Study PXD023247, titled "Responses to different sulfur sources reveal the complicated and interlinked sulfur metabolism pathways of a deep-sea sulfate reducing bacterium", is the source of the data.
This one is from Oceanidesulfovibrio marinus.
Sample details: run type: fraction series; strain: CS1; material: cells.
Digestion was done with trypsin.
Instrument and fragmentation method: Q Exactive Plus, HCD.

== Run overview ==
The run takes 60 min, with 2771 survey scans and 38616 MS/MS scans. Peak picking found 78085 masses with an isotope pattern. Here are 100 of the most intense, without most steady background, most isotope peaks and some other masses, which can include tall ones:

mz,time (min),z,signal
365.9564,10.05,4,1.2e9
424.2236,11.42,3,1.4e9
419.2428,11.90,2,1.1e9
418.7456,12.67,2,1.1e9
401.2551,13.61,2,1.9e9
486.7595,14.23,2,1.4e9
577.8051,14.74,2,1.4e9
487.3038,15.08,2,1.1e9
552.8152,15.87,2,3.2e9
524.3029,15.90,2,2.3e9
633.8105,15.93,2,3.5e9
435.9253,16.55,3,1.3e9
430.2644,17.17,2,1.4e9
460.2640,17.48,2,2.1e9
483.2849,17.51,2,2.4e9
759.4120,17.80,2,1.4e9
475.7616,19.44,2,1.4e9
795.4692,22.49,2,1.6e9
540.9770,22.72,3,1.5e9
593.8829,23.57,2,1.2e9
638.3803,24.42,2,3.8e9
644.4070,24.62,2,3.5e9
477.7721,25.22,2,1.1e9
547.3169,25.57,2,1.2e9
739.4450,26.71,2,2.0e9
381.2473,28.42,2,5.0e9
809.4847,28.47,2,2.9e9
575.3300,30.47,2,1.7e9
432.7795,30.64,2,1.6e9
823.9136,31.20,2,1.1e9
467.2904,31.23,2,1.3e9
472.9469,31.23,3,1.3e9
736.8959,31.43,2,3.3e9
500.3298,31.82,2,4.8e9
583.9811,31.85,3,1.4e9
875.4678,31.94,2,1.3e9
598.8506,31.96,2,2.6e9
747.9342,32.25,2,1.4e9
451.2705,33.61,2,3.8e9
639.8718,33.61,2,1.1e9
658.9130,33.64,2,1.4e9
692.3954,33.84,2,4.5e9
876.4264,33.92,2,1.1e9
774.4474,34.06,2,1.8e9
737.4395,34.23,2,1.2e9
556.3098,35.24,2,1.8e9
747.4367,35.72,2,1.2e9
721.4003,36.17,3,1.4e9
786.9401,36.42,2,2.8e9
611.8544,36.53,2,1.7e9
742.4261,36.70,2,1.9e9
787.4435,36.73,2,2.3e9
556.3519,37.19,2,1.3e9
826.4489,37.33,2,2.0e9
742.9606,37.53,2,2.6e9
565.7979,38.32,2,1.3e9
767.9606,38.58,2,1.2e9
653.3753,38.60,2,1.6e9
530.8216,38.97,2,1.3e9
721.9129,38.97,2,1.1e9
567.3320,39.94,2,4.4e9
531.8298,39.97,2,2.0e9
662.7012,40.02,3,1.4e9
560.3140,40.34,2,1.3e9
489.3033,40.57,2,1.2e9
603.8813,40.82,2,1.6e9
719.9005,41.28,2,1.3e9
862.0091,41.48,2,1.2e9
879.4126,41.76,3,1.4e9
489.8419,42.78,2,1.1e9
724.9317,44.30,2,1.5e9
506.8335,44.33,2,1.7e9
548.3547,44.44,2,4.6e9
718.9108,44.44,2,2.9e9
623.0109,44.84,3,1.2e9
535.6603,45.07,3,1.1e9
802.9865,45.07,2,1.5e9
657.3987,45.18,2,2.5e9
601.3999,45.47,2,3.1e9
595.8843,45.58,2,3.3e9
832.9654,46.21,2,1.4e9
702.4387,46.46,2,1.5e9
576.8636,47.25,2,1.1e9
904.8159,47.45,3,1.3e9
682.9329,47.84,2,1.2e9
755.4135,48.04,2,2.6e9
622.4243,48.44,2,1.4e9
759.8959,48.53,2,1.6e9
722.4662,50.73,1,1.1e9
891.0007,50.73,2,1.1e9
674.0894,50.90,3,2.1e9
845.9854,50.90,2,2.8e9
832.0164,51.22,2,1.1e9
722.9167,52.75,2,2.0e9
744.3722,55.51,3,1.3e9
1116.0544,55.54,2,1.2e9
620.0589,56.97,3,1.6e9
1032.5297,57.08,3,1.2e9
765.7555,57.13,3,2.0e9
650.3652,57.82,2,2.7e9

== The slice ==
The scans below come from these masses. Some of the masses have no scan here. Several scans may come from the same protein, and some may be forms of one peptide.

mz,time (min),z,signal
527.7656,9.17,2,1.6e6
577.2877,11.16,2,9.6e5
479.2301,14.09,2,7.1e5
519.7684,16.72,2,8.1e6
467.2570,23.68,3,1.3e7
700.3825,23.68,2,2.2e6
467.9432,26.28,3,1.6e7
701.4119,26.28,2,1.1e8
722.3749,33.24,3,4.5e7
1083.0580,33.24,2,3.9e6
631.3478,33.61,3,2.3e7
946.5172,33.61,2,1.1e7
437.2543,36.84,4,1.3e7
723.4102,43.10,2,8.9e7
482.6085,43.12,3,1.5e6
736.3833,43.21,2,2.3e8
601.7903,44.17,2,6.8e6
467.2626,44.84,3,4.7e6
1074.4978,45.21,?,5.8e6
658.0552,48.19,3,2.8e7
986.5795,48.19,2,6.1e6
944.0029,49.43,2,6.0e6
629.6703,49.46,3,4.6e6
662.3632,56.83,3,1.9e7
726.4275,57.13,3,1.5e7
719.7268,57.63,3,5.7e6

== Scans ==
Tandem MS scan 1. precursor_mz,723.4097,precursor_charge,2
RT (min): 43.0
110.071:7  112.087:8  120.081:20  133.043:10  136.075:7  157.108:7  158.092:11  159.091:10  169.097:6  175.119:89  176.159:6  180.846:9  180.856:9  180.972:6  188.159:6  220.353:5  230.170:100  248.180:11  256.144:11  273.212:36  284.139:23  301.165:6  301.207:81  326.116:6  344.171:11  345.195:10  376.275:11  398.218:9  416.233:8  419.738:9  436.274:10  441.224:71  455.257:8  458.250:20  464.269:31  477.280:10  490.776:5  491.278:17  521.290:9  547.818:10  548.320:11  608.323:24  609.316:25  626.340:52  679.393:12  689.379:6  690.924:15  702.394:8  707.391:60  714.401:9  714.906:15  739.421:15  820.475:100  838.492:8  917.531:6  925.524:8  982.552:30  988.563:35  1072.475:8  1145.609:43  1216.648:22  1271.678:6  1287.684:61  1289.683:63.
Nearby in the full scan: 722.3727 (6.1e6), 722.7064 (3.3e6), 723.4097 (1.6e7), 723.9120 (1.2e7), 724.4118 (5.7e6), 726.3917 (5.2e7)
Best hit: (+229.16)-AYGSVIPAPWR (99%)
Assignments: 112.087 -> immonium R-NH3; 136.075 -> immonium Y; 157.108 -> y1-H2O; 158.092 -> y1-NH3; 159.091 -> immonium W; 169.097 -> int PA; 175.119 -> y1; 230.170 -> whole tag; 256.144 -> int PW-CO; 273.212 -> a1; 284.139 -> int PW; 301.207 -> b1; 344.171 -> y2-NH3; 436.274 -> a2; 441.224 -> y3-NH3; 458.250 -> y3; 464.269 -> b2; 521.290 -> b3; 608.323 -> b4; 609.316 -> y5-NH3; 626.340 -> y5; 679.393 -> a5; 689.379 -> b5-H2O; 707.391 -> b5; 714.401 -> p-H2O^2+; 714.906 -> p-H2O^2+ M+1; 739.421 -> y6; 820.475 -> b6; 838.492 -> y7; 917.531 -> b7; 925.524 -> y8; 982.552 -> y9; 988.563 -> b8; 1145.609 -> y10

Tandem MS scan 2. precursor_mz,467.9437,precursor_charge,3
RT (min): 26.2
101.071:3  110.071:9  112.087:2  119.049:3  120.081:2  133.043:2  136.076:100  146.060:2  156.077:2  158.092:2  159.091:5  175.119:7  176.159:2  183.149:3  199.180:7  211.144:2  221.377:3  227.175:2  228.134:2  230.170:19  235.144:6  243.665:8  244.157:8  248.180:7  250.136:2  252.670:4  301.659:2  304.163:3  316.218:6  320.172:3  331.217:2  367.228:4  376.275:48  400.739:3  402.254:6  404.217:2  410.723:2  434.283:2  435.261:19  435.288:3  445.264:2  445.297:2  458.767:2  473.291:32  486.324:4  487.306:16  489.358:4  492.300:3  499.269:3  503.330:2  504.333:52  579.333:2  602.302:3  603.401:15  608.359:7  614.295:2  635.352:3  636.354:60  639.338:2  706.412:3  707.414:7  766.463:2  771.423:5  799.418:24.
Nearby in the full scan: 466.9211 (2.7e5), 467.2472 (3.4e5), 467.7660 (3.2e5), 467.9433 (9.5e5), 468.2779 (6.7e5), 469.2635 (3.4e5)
Best hit: (+229.16)-TAAYYVQK(+229.16) (99%)
Assignments: 101.071 -> immonium Q; 136.076 -> immonium Y; 228.134 -> int VQ; 230.170 -> whole tag; 244.157 -> y2-NH3^2+; 252.670 -> y2^2+; 331.217 -> b1; 376.275 -> y1; 402.254 -> b2; 445.297 -> a3; 473.291 -> b3; 486.324 -> y2-H2O; 487.306 -> y2-NH3; 504.333 -> y2; 603.401 -> y3; 608.359 -> a4; 636.354 -> b4; 766.463 -> y4; 771.423 -> a5; 799.418 -> b5

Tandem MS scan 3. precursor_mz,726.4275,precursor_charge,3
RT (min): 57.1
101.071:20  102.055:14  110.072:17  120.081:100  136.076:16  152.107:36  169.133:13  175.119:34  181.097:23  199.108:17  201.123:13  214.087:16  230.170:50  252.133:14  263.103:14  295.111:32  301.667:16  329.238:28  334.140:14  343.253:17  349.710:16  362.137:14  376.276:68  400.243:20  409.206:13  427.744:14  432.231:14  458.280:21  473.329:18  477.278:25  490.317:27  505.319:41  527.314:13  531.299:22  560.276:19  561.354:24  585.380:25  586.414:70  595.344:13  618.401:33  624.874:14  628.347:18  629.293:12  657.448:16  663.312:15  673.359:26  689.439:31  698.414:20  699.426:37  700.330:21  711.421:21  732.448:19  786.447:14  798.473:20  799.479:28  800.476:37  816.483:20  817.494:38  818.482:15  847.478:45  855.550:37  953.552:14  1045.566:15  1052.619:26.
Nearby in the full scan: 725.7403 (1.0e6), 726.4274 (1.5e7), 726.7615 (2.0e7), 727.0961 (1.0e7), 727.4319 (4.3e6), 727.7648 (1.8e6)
Best hit: (+229.16)-ELLFDFSQLPTAPLK(+229.16) (99%)
Assignments: 101.071 -> immonium Q; 102.055 -> immonium E; 120.081 -> immonium F; 230.170 -> whole tag; 376.276 -> y1; 585.380 -> b3; 586.414 -> y3; 657.448 -> y4; 732.448 -> b4; 847.478 -> b5; 855.550 -> y6

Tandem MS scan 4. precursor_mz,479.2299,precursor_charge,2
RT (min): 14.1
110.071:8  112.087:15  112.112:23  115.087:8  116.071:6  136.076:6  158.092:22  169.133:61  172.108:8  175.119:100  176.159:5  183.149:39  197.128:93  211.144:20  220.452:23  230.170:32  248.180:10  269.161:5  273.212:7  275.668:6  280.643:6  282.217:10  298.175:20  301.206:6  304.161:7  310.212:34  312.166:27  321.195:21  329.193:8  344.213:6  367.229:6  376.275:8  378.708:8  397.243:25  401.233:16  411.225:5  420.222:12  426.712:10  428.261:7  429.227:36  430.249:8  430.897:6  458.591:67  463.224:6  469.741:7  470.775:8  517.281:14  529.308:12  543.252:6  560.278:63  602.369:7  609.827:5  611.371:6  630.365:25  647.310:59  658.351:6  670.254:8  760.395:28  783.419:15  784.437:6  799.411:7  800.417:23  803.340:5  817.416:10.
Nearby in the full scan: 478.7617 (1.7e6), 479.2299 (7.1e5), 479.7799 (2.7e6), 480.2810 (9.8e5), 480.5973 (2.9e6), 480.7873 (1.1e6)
Best hit: no reliable match

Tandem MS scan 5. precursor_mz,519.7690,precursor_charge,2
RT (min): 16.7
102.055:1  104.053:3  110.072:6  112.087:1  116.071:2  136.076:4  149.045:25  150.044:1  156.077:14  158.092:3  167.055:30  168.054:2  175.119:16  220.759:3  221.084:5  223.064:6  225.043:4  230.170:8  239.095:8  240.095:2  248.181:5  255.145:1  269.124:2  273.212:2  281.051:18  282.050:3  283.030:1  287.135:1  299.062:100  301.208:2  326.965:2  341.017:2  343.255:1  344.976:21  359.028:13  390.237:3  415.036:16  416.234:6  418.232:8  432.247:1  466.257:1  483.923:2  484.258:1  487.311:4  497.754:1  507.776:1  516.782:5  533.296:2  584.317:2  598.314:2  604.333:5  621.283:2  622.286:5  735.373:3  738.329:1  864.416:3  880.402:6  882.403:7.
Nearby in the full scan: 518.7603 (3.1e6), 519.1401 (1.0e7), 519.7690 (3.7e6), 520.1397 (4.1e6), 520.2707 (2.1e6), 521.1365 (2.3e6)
Best hit: (+229.16)-AMTAMER (90%)
Assignments: 102.055 -> immonium E; 104.053 -> immonium M; 112.087 -> immonium R-NH3; 158.092 -> y1-NH3; 175.119 -> y1; 230.170 -> whole tag; 273.212 -> a1; 287.135 -> y2-NH3; 301.208 -> b1; 432.247 -> b2; 533.296 -> b3; 604.333 -> b4; 735.373 -> b5; 738.329 -> y6; 864.416 -> b6

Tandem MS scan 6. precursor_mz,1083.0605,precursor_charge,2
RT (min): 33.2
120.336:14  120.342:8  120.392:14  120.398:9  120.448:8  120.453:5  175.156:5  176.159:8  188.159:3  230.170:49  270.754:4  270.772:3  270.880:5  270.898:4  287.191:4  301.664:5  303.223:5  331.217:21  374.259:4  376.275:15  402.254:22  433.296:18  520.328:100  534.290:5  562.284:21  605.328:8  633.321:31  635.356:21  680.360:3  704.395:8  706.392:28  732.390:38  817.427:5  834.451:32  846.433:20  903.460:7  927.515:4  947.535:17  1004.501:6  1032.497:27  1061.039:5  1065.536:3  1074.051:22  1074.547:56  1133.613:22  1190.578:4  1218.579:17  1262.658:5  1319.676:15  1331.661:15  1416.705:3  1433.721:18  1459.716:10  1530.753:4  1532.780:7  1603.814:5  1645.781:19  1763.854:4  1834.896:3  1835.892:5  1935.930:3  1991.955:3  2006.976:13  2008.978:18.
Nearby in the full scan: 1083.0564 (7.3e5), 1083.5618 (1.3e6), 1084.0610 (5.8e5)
Best hit: (+229.16)-TAC(+57.02)AVNGEWIQADSGK(+229.16) (99%)
Assignments: 230.170 -> whole tag; 303.223 -> a1; 331.217 -> b1; 374.259 -> a2; 376.275 -> y1; 402.254 -> b2; 433.296 -> y2; 520.328 -> y3; 534.290 -> a3; 562.284 -> b3; 605.328 -> a4; 633.321 -> b4; 635.356 -> y4; 704.395 -> a5; 706.392 -> y5; 732.390 -> b5; 817.427 -> y6-NH3; 834.451 -> y6; 846.433 -> b6; 903.460 -> b7; 947.535 -> y7; 1004.501 -> a8; 1032.497 -> b8; 1074.051 -> p-H2O^2+; 1074.547 -> p-NH3^2+; 1133.613 -> y8; 1190.578 -> a9; 1218.579 -> b9; 1262.658 -> y9; 1319.676 -> y10; 1331.661 -> b10; 1416.705 -> y11-NH3; 1433.721 -> y11; 1459.716 -> b11; 1530.753 -> b12; 1532.780 -> y12; 1603.814 -> y13; 1645.781 -> b13; 1763.854 -> y14; 1834.896 -> y15; 1835.892 -> y15 M+1

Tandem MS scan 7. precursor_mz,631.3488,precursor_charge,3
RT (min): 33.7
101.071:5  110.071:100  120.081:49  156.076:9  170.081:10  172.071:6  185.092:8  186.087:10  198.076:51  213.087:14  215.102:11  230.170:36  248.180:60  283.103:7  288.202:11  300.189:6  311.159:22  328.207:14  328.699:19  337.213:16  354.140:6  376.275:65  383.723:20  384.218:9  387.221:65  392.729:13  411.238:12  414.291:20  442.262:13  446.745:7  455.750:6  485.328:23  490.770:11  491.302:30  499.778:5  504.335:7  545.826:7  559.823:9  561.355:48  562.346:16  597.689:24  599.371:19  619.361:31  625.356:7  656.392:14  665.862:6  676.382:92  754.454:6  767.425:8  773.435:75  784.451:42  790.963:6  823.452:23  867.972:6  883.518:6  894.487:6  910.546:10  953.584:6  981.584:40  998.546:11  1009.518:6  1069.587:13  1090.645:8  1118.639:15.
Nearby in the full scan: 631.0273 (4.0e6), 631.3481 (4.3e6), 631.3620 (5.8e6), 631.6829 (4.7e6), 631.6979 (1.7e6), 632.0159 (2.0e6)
Best hit: (+229.16)-ALANGQVDAFGGADK(+229.16) (99%)
Assignments: 101.071 -> immonium Q; 120.081 -> immonium F; 186.087 -> int GGA; 230.170 -> whole tag; 376.275 -> y1; 414.291 -> b2; 485.328 -> b3; 491.302 -> y2; 599.371 -> b4; 619.361 -> y4; 656.392 -> b5; 676.382 -> y5; 767.425 -> b6-NH3; 784.451 -> b6; 823.452 -> y6; 883.518 -> b7; 894.487 -> y7; 998.546 -> b8; 1009.518 -> y8; 1069.587 -> b9

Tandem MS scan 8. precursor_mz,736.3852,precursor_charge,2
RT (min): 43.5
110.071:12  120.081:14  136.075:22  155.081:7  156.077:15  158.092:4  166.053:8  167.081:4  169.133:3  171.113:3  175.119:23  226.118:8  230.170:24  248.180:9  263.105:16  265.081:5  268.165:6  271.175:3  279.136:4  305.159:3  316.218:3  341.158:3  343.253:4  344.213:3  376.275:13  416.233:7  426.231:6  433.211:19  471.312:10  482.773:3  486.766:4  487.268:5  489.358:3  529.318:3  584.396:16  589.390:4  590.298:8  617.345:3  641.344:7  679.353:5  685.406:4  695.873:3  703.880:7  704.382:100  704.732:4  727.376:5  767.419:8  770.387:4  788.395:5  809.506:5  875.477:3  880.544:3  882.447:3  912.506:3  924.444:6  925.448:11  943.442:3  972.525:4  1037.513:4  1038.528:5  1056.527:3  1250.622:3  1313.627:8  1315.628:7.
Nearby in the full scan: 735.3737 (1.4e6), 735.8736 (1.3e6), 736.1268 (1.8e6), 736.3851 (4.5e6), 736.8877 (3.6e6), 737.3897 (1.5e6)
Best hit: (+229.16)-GEIGFGC(+57.02)SFLR (90%)
Assignments: 120.081 -> immonium F; 158.092 -> y1-NH3; 175.119 -> y1; 230.170 -> whole tag; 271.175 -> y2-NH3; 416.233 -> b2; 529.318 -> b3; 727.376 -> p-H2O^2+; 943.442 -> y8; 1056.527 -> y9

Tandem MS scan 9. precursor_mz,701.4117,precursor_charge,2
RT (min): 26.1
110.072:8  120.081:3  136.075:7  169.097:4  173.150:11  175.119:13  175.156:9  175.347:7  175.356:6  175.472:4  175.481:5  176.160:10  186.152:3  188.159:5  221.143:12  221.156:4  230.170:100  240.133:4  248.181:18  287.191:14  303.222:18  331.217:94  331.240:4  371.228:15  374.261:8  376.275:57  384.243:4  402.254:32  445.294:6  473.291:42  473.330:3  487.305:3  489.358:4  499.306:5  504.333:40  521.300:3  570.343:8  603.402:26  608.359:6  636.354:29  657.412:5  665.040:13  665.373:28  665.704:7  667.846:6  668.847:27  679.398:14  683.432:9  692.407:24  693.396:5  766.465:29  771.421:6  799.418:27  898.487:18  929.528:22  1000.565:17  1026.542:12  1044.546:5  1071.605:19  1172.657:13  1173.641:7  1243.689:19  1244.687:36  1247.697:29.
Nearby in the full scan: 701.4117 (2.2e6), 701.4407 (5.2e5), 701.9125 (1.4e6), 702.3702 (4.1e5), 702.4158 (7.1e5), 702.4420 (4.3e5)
The same neutral mass as scan 2, in a different charge state and at about the same time. The peaks in common include that scan's b2, b3, b4, b5, y1, y2, y3 and y4.
Best hit: (+229.16)-TAAYYVQK(+229.16) (99%)
Assignments: 136.075 -> immonium Y; 230.170 -> whole tag; 303.222 -> a1; 331.217 -> b1; 374.261 -> a2; 376.275 -> y1; 384.243 -> b2-H2O; 402.254 -> b2; 445.294 -> a3; 473.291 -> b3; 487.305 -> y2-NH3; 504.333 -> y2; 603.402 -> y3; 608.359 -> a4; 636.354 -> b4; 692.407 -> p-H2O^2+; 766.465 -> y4; 771.421 -> a5; 799.418 -> b5; 898.487 -> b6; 929.528 -> y5; 1000.565 -> y6; 1026.542 -> b7; 1071.605 -> y7

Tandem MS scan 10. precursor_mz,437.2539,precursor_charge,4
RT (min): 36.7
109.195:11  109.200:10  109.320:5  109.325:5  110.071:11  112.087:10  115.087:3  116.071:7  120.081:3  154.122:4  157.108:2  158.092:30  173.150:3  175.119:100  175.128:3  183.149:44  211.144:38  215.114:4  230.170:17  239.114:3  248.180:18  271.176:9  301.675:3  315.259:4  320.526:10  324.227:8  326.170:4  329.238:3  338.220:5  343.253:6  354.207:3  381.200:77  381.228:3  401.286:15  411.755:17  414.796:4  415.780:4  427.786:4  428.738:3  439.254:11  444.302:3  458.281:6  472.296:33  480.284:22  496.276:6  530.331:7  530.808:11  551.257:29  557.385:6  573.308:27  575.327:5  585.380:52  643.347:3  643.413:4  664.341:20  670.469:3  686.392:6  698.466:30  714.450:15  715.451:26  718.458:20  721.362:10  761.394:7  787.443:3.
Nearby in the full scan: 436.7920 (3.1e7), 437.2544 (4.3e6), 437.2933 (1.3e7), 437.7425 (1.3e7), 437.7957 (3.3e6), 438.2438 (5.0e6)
Best hit: unidentified

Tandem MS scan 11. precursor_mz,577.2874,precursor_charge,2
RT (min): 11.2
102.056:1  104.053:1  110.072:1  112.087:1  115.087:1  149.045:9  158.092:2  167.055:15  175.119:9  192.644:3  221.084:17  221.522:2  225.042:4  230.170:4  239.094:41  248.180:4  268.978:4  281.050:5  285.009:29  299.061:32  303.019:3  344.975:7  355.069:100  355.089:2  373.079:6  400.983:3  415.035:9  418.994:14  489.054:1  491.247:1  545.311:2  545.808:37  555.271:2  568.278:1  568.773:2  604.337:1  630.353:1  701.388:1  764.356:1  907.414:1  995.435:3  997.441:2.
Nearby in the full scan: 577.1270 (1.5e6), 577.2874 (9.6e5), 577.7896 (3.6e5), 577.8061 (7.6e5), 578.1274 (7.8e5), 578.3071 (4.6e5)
Best hit: (+229.16)-TC(+57.02)IC(+57.02)TNR (45%)
Assignments: 112.087 -> immonium R-NH3; 158.092 -> y1-NH3; 175.119 -> y1; 230.170 -> whole tag; 491.247 -> b2; 568.278 -> p-H2O^2+; 568.773 -> p-NH3^2+; 604.337 -> b3; 764.356 -> b4

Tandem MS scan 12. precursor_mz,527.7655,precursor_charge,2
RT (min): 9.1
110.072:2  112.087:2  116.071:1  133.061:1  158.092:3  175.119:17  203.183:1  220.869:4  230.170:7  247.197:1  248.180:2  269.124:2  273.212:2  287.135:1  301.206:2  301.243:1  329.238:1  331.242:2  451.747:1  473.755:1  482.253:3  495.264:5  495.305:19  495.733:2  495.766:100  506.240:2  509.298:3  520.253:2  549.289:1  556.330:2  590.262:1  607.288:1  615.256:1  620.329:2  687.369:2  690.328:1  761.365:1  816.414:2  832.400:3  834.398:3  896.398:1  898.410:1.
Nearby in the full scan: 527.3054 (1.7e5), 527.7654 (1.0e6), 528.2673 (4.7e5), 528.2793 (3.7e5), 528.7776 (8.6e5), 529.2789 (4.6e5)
Compared with scan 5, the neutral mass is about 15.99 Da heavier. The peaks in common include scan 5's b1 and y1. Shifted by that mass: that scan's b3 to 549.289, b4 to 620.329.
Best hit: (+229.16)-AM(+15.99)TAMER (99%)
Assignments: 112.087 -> immonium R-NH3; 158.092 -> y1-NH3; 175.119 -> y1; 230.170 -> whole tag; 273.212 -> a1; 287.135 -> y2-NH3; 301.206 -> b1; 495.766 -> p-CH4SO^2+; 506.240 -> y4; 549.289 -> b3; 556.330 -> b4-CH4SO; 590.262 -> y5-NH3; 607.288 -> y5; 620.329 -> b4; 687.369 -> b5-CH4SO; 690.328 -> y6-CH4SO; 816.414 -> b6-CH4SO

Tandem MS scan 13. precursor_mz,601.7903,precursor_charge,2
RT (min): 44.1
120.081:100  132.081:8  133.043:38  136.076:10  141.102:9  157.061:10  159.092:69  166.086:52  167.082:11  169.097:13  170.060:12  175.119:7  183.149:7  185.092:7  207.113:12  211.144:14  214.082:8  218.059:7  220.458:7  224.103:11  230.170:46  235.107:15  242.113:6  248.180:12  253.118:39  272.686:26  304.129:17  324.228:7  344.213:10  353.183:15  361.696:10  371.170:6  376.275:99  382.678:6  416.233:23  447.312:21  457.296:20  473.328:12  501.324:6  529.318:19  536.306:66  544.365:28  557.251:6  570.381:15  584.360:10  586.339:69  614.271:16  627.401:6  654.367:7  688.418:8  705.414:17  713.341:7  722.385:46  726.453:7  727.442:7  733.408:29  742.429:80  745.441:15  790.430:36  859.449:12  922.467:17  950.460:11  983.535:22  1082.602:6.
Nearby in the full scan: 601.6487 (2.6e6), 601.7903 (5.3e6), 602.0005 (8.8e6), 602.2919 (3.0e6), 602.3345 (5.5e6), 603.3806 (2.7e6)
Best hit: (+229.16)-GEIGFGC(+57.02)SF (99%)
Assignments: 120.081 -> immonium F; 133.043 -> immonium C(cam); 166.086 -> y1; 230.170 -> whole tag; 235.107 -> y2-H2O; 253.118 -> y2; 416.233 -> b2; 501.324 -> a3; 529.318 -> b3; 586.339 -> b4; 705.414 -> a5; 733.408 -> b5; 790.430 -> b6; 922.467 -> a7; 950.460 -> b7

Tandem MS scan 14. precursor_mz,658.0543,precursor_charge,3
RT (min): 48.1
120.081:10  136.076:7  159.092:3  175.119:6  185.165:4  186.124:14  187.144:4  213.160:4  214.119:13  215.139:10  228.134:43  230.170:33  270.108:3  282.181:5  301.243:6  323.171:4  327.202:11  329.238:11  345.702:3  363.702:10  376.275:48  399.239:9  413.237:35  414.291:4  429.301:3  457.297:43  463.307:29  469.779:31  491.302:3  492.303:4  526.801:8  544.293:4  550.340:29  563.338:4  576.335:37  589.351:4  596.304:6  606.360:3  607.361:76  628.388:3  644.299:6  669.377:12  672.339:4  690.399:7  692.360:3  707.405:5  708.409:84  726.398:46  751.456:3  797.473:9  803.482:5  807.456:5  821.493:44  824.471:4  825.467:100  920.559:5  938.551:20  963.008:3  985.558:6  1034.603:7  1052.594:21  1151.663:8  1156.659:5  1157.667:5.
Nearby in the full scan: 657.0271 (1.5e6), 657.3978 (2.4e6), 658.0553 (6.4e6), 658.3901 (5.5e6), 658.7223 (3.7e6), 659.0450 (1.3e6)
Best hit: (+229.16)-AGVPDGVINVITGSSK(+229.16) (99%)
Assignments: 185.165 -> int VI-CO; 186.124 -> int NV-CO; 187.144 -> int IT-CO; 213.160 -> int VI; 214.119 -> int NV; 215.139 -> int IT; 228.134 -> int IN; 230.170 -> whole tag; 270.108 -> int PDG; 327.202 -> int VIN; 345.702 -> y5-H2O^2+; 376.275 -> y1; 429.301 -> a3; 457.297 -> b3; 463.307 -> y2; 550.340 -> y3; 589.351 -> y4-H2O; 596.304 -> int PDGVIN; 607.361 -> y4; 669.377 -> b5; 690.399 -> y5-H2O; 708.409 -> y5; 726.398 -> b6; 797.473 -> a7; 803.482 -> y6-H2O; 807.456 -> b7-H2O; 821.493 -> y6; 825.467 -> b7; 920.559 -> y7; 938.551 -> b8; 1034.603 -> y8; 1052.594 -> b9; 1151.663 -> b10

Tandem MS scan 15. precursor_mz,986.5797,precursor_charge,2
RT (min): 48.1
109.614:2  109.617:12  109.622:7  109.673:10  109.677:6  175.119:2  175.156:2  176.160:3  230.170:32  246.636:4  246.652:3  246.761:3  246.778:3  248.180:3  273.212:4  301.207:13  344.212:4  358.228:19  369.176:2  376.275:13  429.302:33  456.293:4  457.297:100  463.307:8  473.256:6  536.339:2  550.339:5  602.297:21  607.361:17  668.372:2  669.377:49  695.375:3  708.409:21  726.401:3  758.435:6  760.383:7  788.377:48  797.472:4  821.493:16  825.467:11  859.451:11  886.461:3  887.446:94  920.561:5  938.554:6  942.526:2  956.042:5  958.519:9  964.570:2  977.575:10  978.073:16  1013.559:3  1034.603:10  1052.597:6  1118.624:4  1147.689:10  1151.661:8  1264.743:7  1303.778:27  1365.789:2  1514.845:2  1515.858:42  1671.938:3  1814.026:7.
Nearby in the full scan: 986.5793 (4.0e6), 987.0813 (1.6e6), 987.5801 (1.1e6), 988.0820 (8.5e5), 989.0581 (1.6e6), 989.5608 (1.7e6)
The same neutral mass as scan 14, in a different charge state and at about the same time. Recurring here: that scan's y1, y2, y3, y4, y5, y6, y7 and y8.
Best hit: (+229.16)-AGVPDGVINVITGSSK(+229.16) (99%)
Assignments: 230.170 -> whole tag; 273.212 -> a1; 301.207 -> b1; 358.228 -> b2; 369.176 -> int GVPD; 376.275 -> y1; 429.302 -> a3; 457.297 -> b3; 463.307 -> y2; 536.339 -> b4-H2O; 550.339 -> y3; 607.361 -> y4; 669.377 -> b5; 708.409 -> y5; 726.401 -> b6; 758.435 -> y13^2+; 797.472 -> a7; 821.493 -> y6; 825.467 -> b7; 920.561 -> y7; 938.554 -> b8; 977.575 -> p-H2O^2+; 978.073 -> p-NH3^2+; 1034.603 -> y8; 1052.597 -> b9; 1147.689 -> y9; 1151.661 -> b10; 1264.743 -> b11; 1303.778 -> y11; 1365.789 -> b12; 1515.858 -> y13; 1671.938 -> y15

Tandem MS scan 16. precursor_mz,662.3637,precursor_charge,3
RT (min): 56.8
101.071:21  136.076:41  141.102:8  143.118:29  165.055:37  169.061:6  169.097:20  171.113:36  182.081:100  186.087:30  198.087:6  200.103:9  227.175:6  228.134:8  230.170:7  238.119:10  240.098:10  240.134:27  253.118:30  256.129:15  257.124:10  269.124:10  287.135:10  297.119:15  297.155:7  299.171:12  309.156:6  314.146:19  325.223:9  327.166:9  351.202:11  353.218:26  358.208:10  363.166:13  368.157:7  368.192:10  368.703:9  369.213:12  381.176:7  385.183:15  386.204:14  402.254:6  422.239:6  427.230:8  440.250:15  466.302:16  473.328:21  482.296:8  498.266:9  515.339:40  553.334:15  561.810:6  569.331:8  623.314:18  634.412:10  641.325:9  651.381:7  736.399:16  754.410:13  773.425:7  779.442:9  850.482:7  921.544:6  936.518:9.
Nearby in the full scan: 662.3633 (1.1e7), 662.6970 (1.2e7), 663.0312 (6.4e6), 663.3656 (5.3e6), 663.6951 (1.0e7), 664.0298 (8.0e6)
Best hit: no reliable match

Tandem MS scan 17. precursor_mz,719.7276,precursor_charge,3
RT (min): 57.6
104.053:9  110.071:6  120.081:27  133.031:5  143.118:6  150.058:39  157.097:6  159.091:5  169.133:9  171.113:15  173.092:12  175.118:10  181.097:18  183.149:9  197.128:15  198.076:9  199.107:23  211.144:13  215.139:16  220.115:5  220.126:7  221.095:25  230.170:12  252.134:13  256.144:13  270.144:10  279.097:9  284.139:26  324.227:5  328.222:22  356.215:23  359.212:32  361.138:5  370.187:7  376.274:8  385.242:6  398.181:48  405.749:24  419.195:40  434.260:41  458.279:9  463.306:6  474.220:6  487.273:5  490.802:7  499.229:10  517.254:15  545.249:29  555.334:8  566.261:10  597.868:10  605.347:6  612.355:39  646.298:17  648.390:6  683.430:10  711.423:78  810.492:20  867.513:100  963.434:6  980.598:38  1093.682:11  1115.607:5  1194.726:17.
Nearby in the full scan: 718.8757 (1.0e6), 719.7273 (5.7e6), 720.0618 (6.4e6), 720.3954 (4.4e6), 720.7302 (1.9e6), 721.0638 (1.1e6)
Best hit: (+229.16)-EPVGVVGIITPWNFPTAM (99%)
Assignments: 104.053 -> immonium M; 120.081 -> immonium F; 143.118 -> int GI-CO; 150.058 -> y1; 157.097 -> int VG; 159.091 -> immonium W; 169.133 -> int PV-CO; 171.113 -> int GI; 173.092 -> int TA; 181.097 -> int TP-H2O; 197.128 -> int PV; 199.107 -> int TP; 215.139 -> int IT; 221.095 -> y2; 230.170 -> whole tag; 252.134 -> int PTA-H2O; 256.144 -> int PW-CO; 270.144 -> int PTA; 284.139 -> int PW; 328.222 -> int IIT; 359.212 -> b1; 385.242 -> int GIIT; 398.181 -> int PWN; 419.195 -> y4; 499.229 -> int TPWN; 545.249 -> int PWNF; 555.334 -> b3; 566.261 -> y5; 612.355 -> b4; 683.430 -> a5; 711.423 -> b5; 810.492 -> b6; 867.513 -> b7; 963.434 -> y8; 980.598 -> b8; 1093.682 -> b9; 1194.726 -> b10

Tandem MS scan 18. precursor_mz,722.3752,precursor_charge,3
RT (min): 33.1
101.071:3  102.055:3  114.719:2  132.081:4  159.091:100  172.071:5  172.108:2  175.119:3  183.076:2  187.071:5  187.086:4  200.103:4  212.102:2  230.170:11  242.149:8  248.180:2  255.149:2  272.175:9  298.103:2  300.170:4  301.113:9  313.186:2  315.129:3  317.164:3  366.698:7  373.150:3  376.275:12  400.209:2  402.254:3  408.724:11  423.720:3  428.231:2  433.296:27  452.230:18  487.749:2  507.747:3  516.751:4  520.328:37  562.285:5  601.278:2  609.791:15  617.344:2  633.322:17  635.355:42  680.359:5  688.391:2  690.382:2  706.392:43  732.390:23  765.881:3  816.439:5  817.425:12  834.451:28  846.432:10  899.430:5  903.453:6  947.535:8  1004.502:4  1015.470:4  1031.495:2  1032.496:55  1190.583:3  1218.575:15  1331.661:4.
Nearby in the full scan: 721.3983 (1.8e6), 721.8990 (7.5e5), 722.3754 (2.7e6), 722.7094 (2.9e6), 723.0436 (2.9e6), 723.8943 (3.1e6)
Same neutral mass as scan 6, at another charge and at about the same time. Shared peaks include scan 6's b10, y1, y2, y3, y4, y5, y6 and y7.
Best hit: (+229.16)-TAC(+57.02)AVNGEWIQADSGK(+229.16) (99%)
Assignments: 101.071 -> immonium Q; 102.055 -> immonium E; 159.091 -> immonium W; 172.071 -> int NG; 172.108 -> int QA-CO; 187.071 -> int GE; 200.103 -> int QA; 230.170 -> whole tag; 242.149 -> int IQ; 272.175 -> int WI-CO; 300.170 -> int WI; 301.113 -> int NGE; 313.186 -> int IQA; 315.129 -> int QAD; 373.150 -> int GEW; 376.275 -> y1; 402.254 -> b2; 408.724 -> y6-H2O^2+; 428.231 -> int WIQ; 433.296 -> y2; 520.328 -> y3; 562.285 -> b3; 617.344 -> y4-H2O; 633.322 -> b4; 635.355 -> y4; 706.392 -> y5; 732.390 -> b5; 816.439 -> y6-H2O; 817.425 -> y6-NH3; 834.451 -> y6; 846.432 -> b6; 903.453 -> b7; 947.535 -> y7; 1004.502 -> a8; 1015.470 -> b8-NH3; 1032.496 -> b8; 1190.583 -> a9; 1218.575 -> b9; 1331.661 -> b10

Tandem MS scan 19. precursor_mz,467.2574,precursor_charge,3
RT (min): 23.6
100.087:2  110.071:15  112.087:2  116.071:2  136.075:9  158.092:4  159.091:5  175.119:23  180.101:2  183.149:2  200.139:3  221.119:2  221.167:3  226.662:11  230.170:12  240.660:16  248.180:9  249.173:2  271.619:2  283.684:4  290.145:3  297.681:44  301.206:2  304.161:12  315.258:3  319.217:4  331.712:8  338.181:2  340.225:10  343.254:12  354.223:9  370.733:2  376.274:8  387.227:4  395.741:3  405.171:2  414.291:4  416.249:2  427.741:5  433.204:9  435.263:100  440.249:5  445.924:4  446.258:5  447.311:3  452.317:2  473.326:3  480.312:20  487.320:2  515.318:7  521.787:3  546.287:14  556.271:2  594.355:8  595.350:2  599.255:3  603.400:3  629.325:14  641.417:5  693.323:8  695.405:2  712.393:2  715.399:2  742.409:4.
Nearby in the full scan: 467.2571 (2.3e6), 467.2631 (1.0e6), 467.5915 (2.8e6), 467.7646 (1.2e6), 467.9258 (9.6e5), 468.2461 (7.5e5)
Best hit: (+229.16)-LHNLM(+15.99)IEER (99%)
Assignments: 110.071 -> immonium H; 112.087 -> immonium R-NH3; 158.092 -> y1-NH3; 175.119 -> y1; 230.170 -> whole tag; 240.660 -> b2^2+; 297.681 -> b3^2+; 304.161 -> y2; 315.258 -> a1; 343.254 -> b1; 354.223 -> b4^2+; 427.741 -> b5^2+; 433.204 -> y3; 445.924 -> p-CH4SO^3+; 446.258 -> p-CH4SO^3+ M+1; 452.317 -> a2; 480.312 -> b2; 546.287 -> y4; 594.355 -> b3; 629.325 -> y5-CH4SO; 693.323 -> y5; 742.409 -> y6-CH4SO

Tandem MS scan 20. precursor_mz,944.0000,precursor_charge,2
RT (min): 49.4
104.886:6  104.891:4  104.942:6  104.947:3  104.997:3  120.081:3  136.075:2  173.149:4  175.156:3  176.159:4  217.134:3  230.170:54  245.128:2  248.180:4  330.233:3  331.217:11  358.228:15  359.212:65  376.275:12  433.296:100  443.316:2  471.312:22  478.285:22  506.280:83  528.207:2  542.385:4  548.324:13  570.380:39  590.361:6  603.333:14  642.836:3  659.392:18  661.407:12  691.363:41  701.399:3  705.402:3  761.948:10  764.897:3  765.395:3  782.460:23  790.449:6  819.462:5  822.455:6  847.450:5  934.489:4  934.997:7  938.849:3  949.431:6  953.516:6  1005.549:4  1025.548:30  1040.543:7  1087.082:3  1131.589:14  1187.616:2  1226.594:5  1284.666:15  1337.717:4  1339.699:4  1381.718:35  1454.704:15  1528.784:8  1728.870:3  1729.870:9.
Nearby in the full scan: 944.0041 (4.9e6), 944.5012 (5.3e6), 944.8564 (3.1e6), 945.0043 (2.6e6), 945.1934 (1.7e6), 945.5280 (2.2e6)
Best hit: (+229.16)-EFPPFSYEIDGK(+229.16) (99%)
Assignments: 120.081 -> immonium F; 136.075 -> immonium Y; 217.134 -> int FP-CO; 230.170 -> whole tag; 245.128 -> int FP; 331.217 -> a1; 359.212 -> b1; 376.275 -> y1; 433.296 -> y2; 478.285 -> a2; 506.280 -> b2; 548.324 -> y3; 603.333 -> b3; 642.836 -> y9^2+; 661.407 -> y4; 691.363 -> y10^2+; 764.897 -> y11^2+; 765.395 -> y11^2+ M+1; 790.449 -> y5; 819.462 -> a5; 847.450 -> b5; 934.489 -> b6; 934.997 -> p-H2O^2+; 953.516 -> y6; 1040.543 -> y7; 1187.616 -> y8; 1226.594 -> b8; 1284.666 -> y9; 1381.718 -> y10; 1454.704 -> b10; 1528.784 -> y11

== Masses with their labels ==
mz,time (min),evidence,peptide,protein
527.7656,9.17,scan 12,(+229.16)-AM(+15.99)TAMER,NAD-dependent succinate-semialdehyde dehydrogenase (A0ABX6NEH9)
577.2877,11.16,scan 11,(+229.16)-TC(+57.02)IC(+57.02)TNR (only a guess),"NAD-dependent succinate-semialdehyde dehydrogenase (A0ABX6NEH9), if the peptide is right"
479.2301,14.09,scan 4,unknown,-
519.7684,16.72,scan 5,(+229.16)-AMTAMER,NAD-dependent succinate-semialdehyde dehydrogenase (A0ABX6NEH9)
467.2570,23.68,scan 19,(+229.16)-LHNLM(+15.99)IEER,NAD-dependent succinate-semialdehyde dehydrogenase (A0ABX6NEH9)
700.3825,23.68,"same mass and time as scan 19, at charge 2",(+229.16)-LHNLM(+15.99)IEER,NAD-dependent succinate-semialdehyde dehydrogenase (A0ABX6NEH9)
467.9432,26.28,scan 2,(+229.16)-TAAYYVQK(+229.16),Cytidine deaminase (A0A6P1ZG99)
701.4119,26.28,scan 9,(+229.16)-TAAYYVQK(+229.16),Cytidine deaminase (A0A6P1ZG99)
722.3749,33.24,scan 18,(+229.16)-TAC(+57.02)AVNGEWIQADSGK(+229.16),NAD-dependent succinate-semialdehyde dehydrogenase (A0ABX6NEH9)
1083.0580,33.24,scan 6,(+229.16)-TAC(+57.02)AVNGEWIQADSGK(+229.16),NAD-dependent succinate-semialdehyde dehydrogenase (A0ABX6NEH9)
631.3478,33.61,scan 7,(+229.16)-ALANGQVDAFGGADK(+229.16),Cytidine deaminase (A0A6P1ZG99)
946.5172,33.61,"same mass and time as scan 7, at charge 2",(+229.16)-ALANGQVDAFGGADK(+229.16),Cytidine deaminase (A0A6P1ZG99)
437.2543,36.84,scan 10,unknown,-
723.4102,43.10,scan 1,(+229.16)-AYGSVIPAPWR,NAD-dependent succinate-semialdehyde dehydrogenase (A0ABX6NEH9)
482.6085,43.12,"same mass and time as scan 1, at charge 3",(+229.16)-AYGSVIPAPWR,NAD-dependent succinate-semialdehyde dehydrogenase (A0ABX6NEH9)
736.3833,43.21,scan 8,(+229.16)-GEIGFGC(+57.02)SFLR,NAD-dependent succinate-semialdehyde dehydrogenase (A0ABX6NEH9)
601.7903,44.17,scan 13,(+229.16)-GEIGFGC(+57.02)SF,NAD-dependent succinate-semialdehyde dehydrogenase (A0ABX6NEH9)
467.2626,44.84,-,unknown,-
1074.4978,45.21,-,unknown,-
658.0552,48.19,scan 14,(+229.16)-AGVPDGVINVITGSSK(+229.16),NAD-dependent succinate-semialdehyde dehydrogenase (A0ABX6NEH9)
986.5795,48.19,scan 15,(+229.16)-AGVPDGVINVITGSSK(+229.16),NAD-dependent succinate-semialdehyde dehydrogenase (A0ABX6NEH9)
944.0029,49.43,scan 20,(+229.16)-EFPPFSYEIDGK(+229.16),Cytidine deaminase (A0A6P1ZG99)
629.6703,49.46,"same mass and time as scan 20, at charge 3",(+229.16)-EFPPFSYEIDGK(+229.16),Cytidine deaminase (A0A6P1ZG99)
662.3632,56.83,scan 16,unknown,-
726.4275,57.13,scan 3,(+229.16)-ELLFDFSQLPTAPLK(+229.16),Cytidine deaminase (A0A6P1ZG99)
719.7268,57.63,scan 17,(+229.16)-EPVGVVGIITPWNFPTAM,NAD-dependent succinate-semialdehyde dehydrogenase (A0ABX6NEH9)

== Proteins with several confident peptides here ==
- Scans 1, 5, 6, 8, 12, 13, 14, 15, 17, 18 and 19: 8 peptides of NAD-dependent succinate-semialdehyde dehydrogenase (E8L03_07105, A0ABX6NEH9). These scans cover residues 11-26, 66-72, 79-87, 107-117, 126-136, 145-162 and 199-214 of its 485 residues. Scan 11 may belong here too.
- Scans 2, 3, 7, 9 and 20: 4 peptides of Cytidine deaminase (DQK91_14575, A0A6P1ZG99). These scans cover residues 43-54, 106-120 and 174-196 of its 391 residues.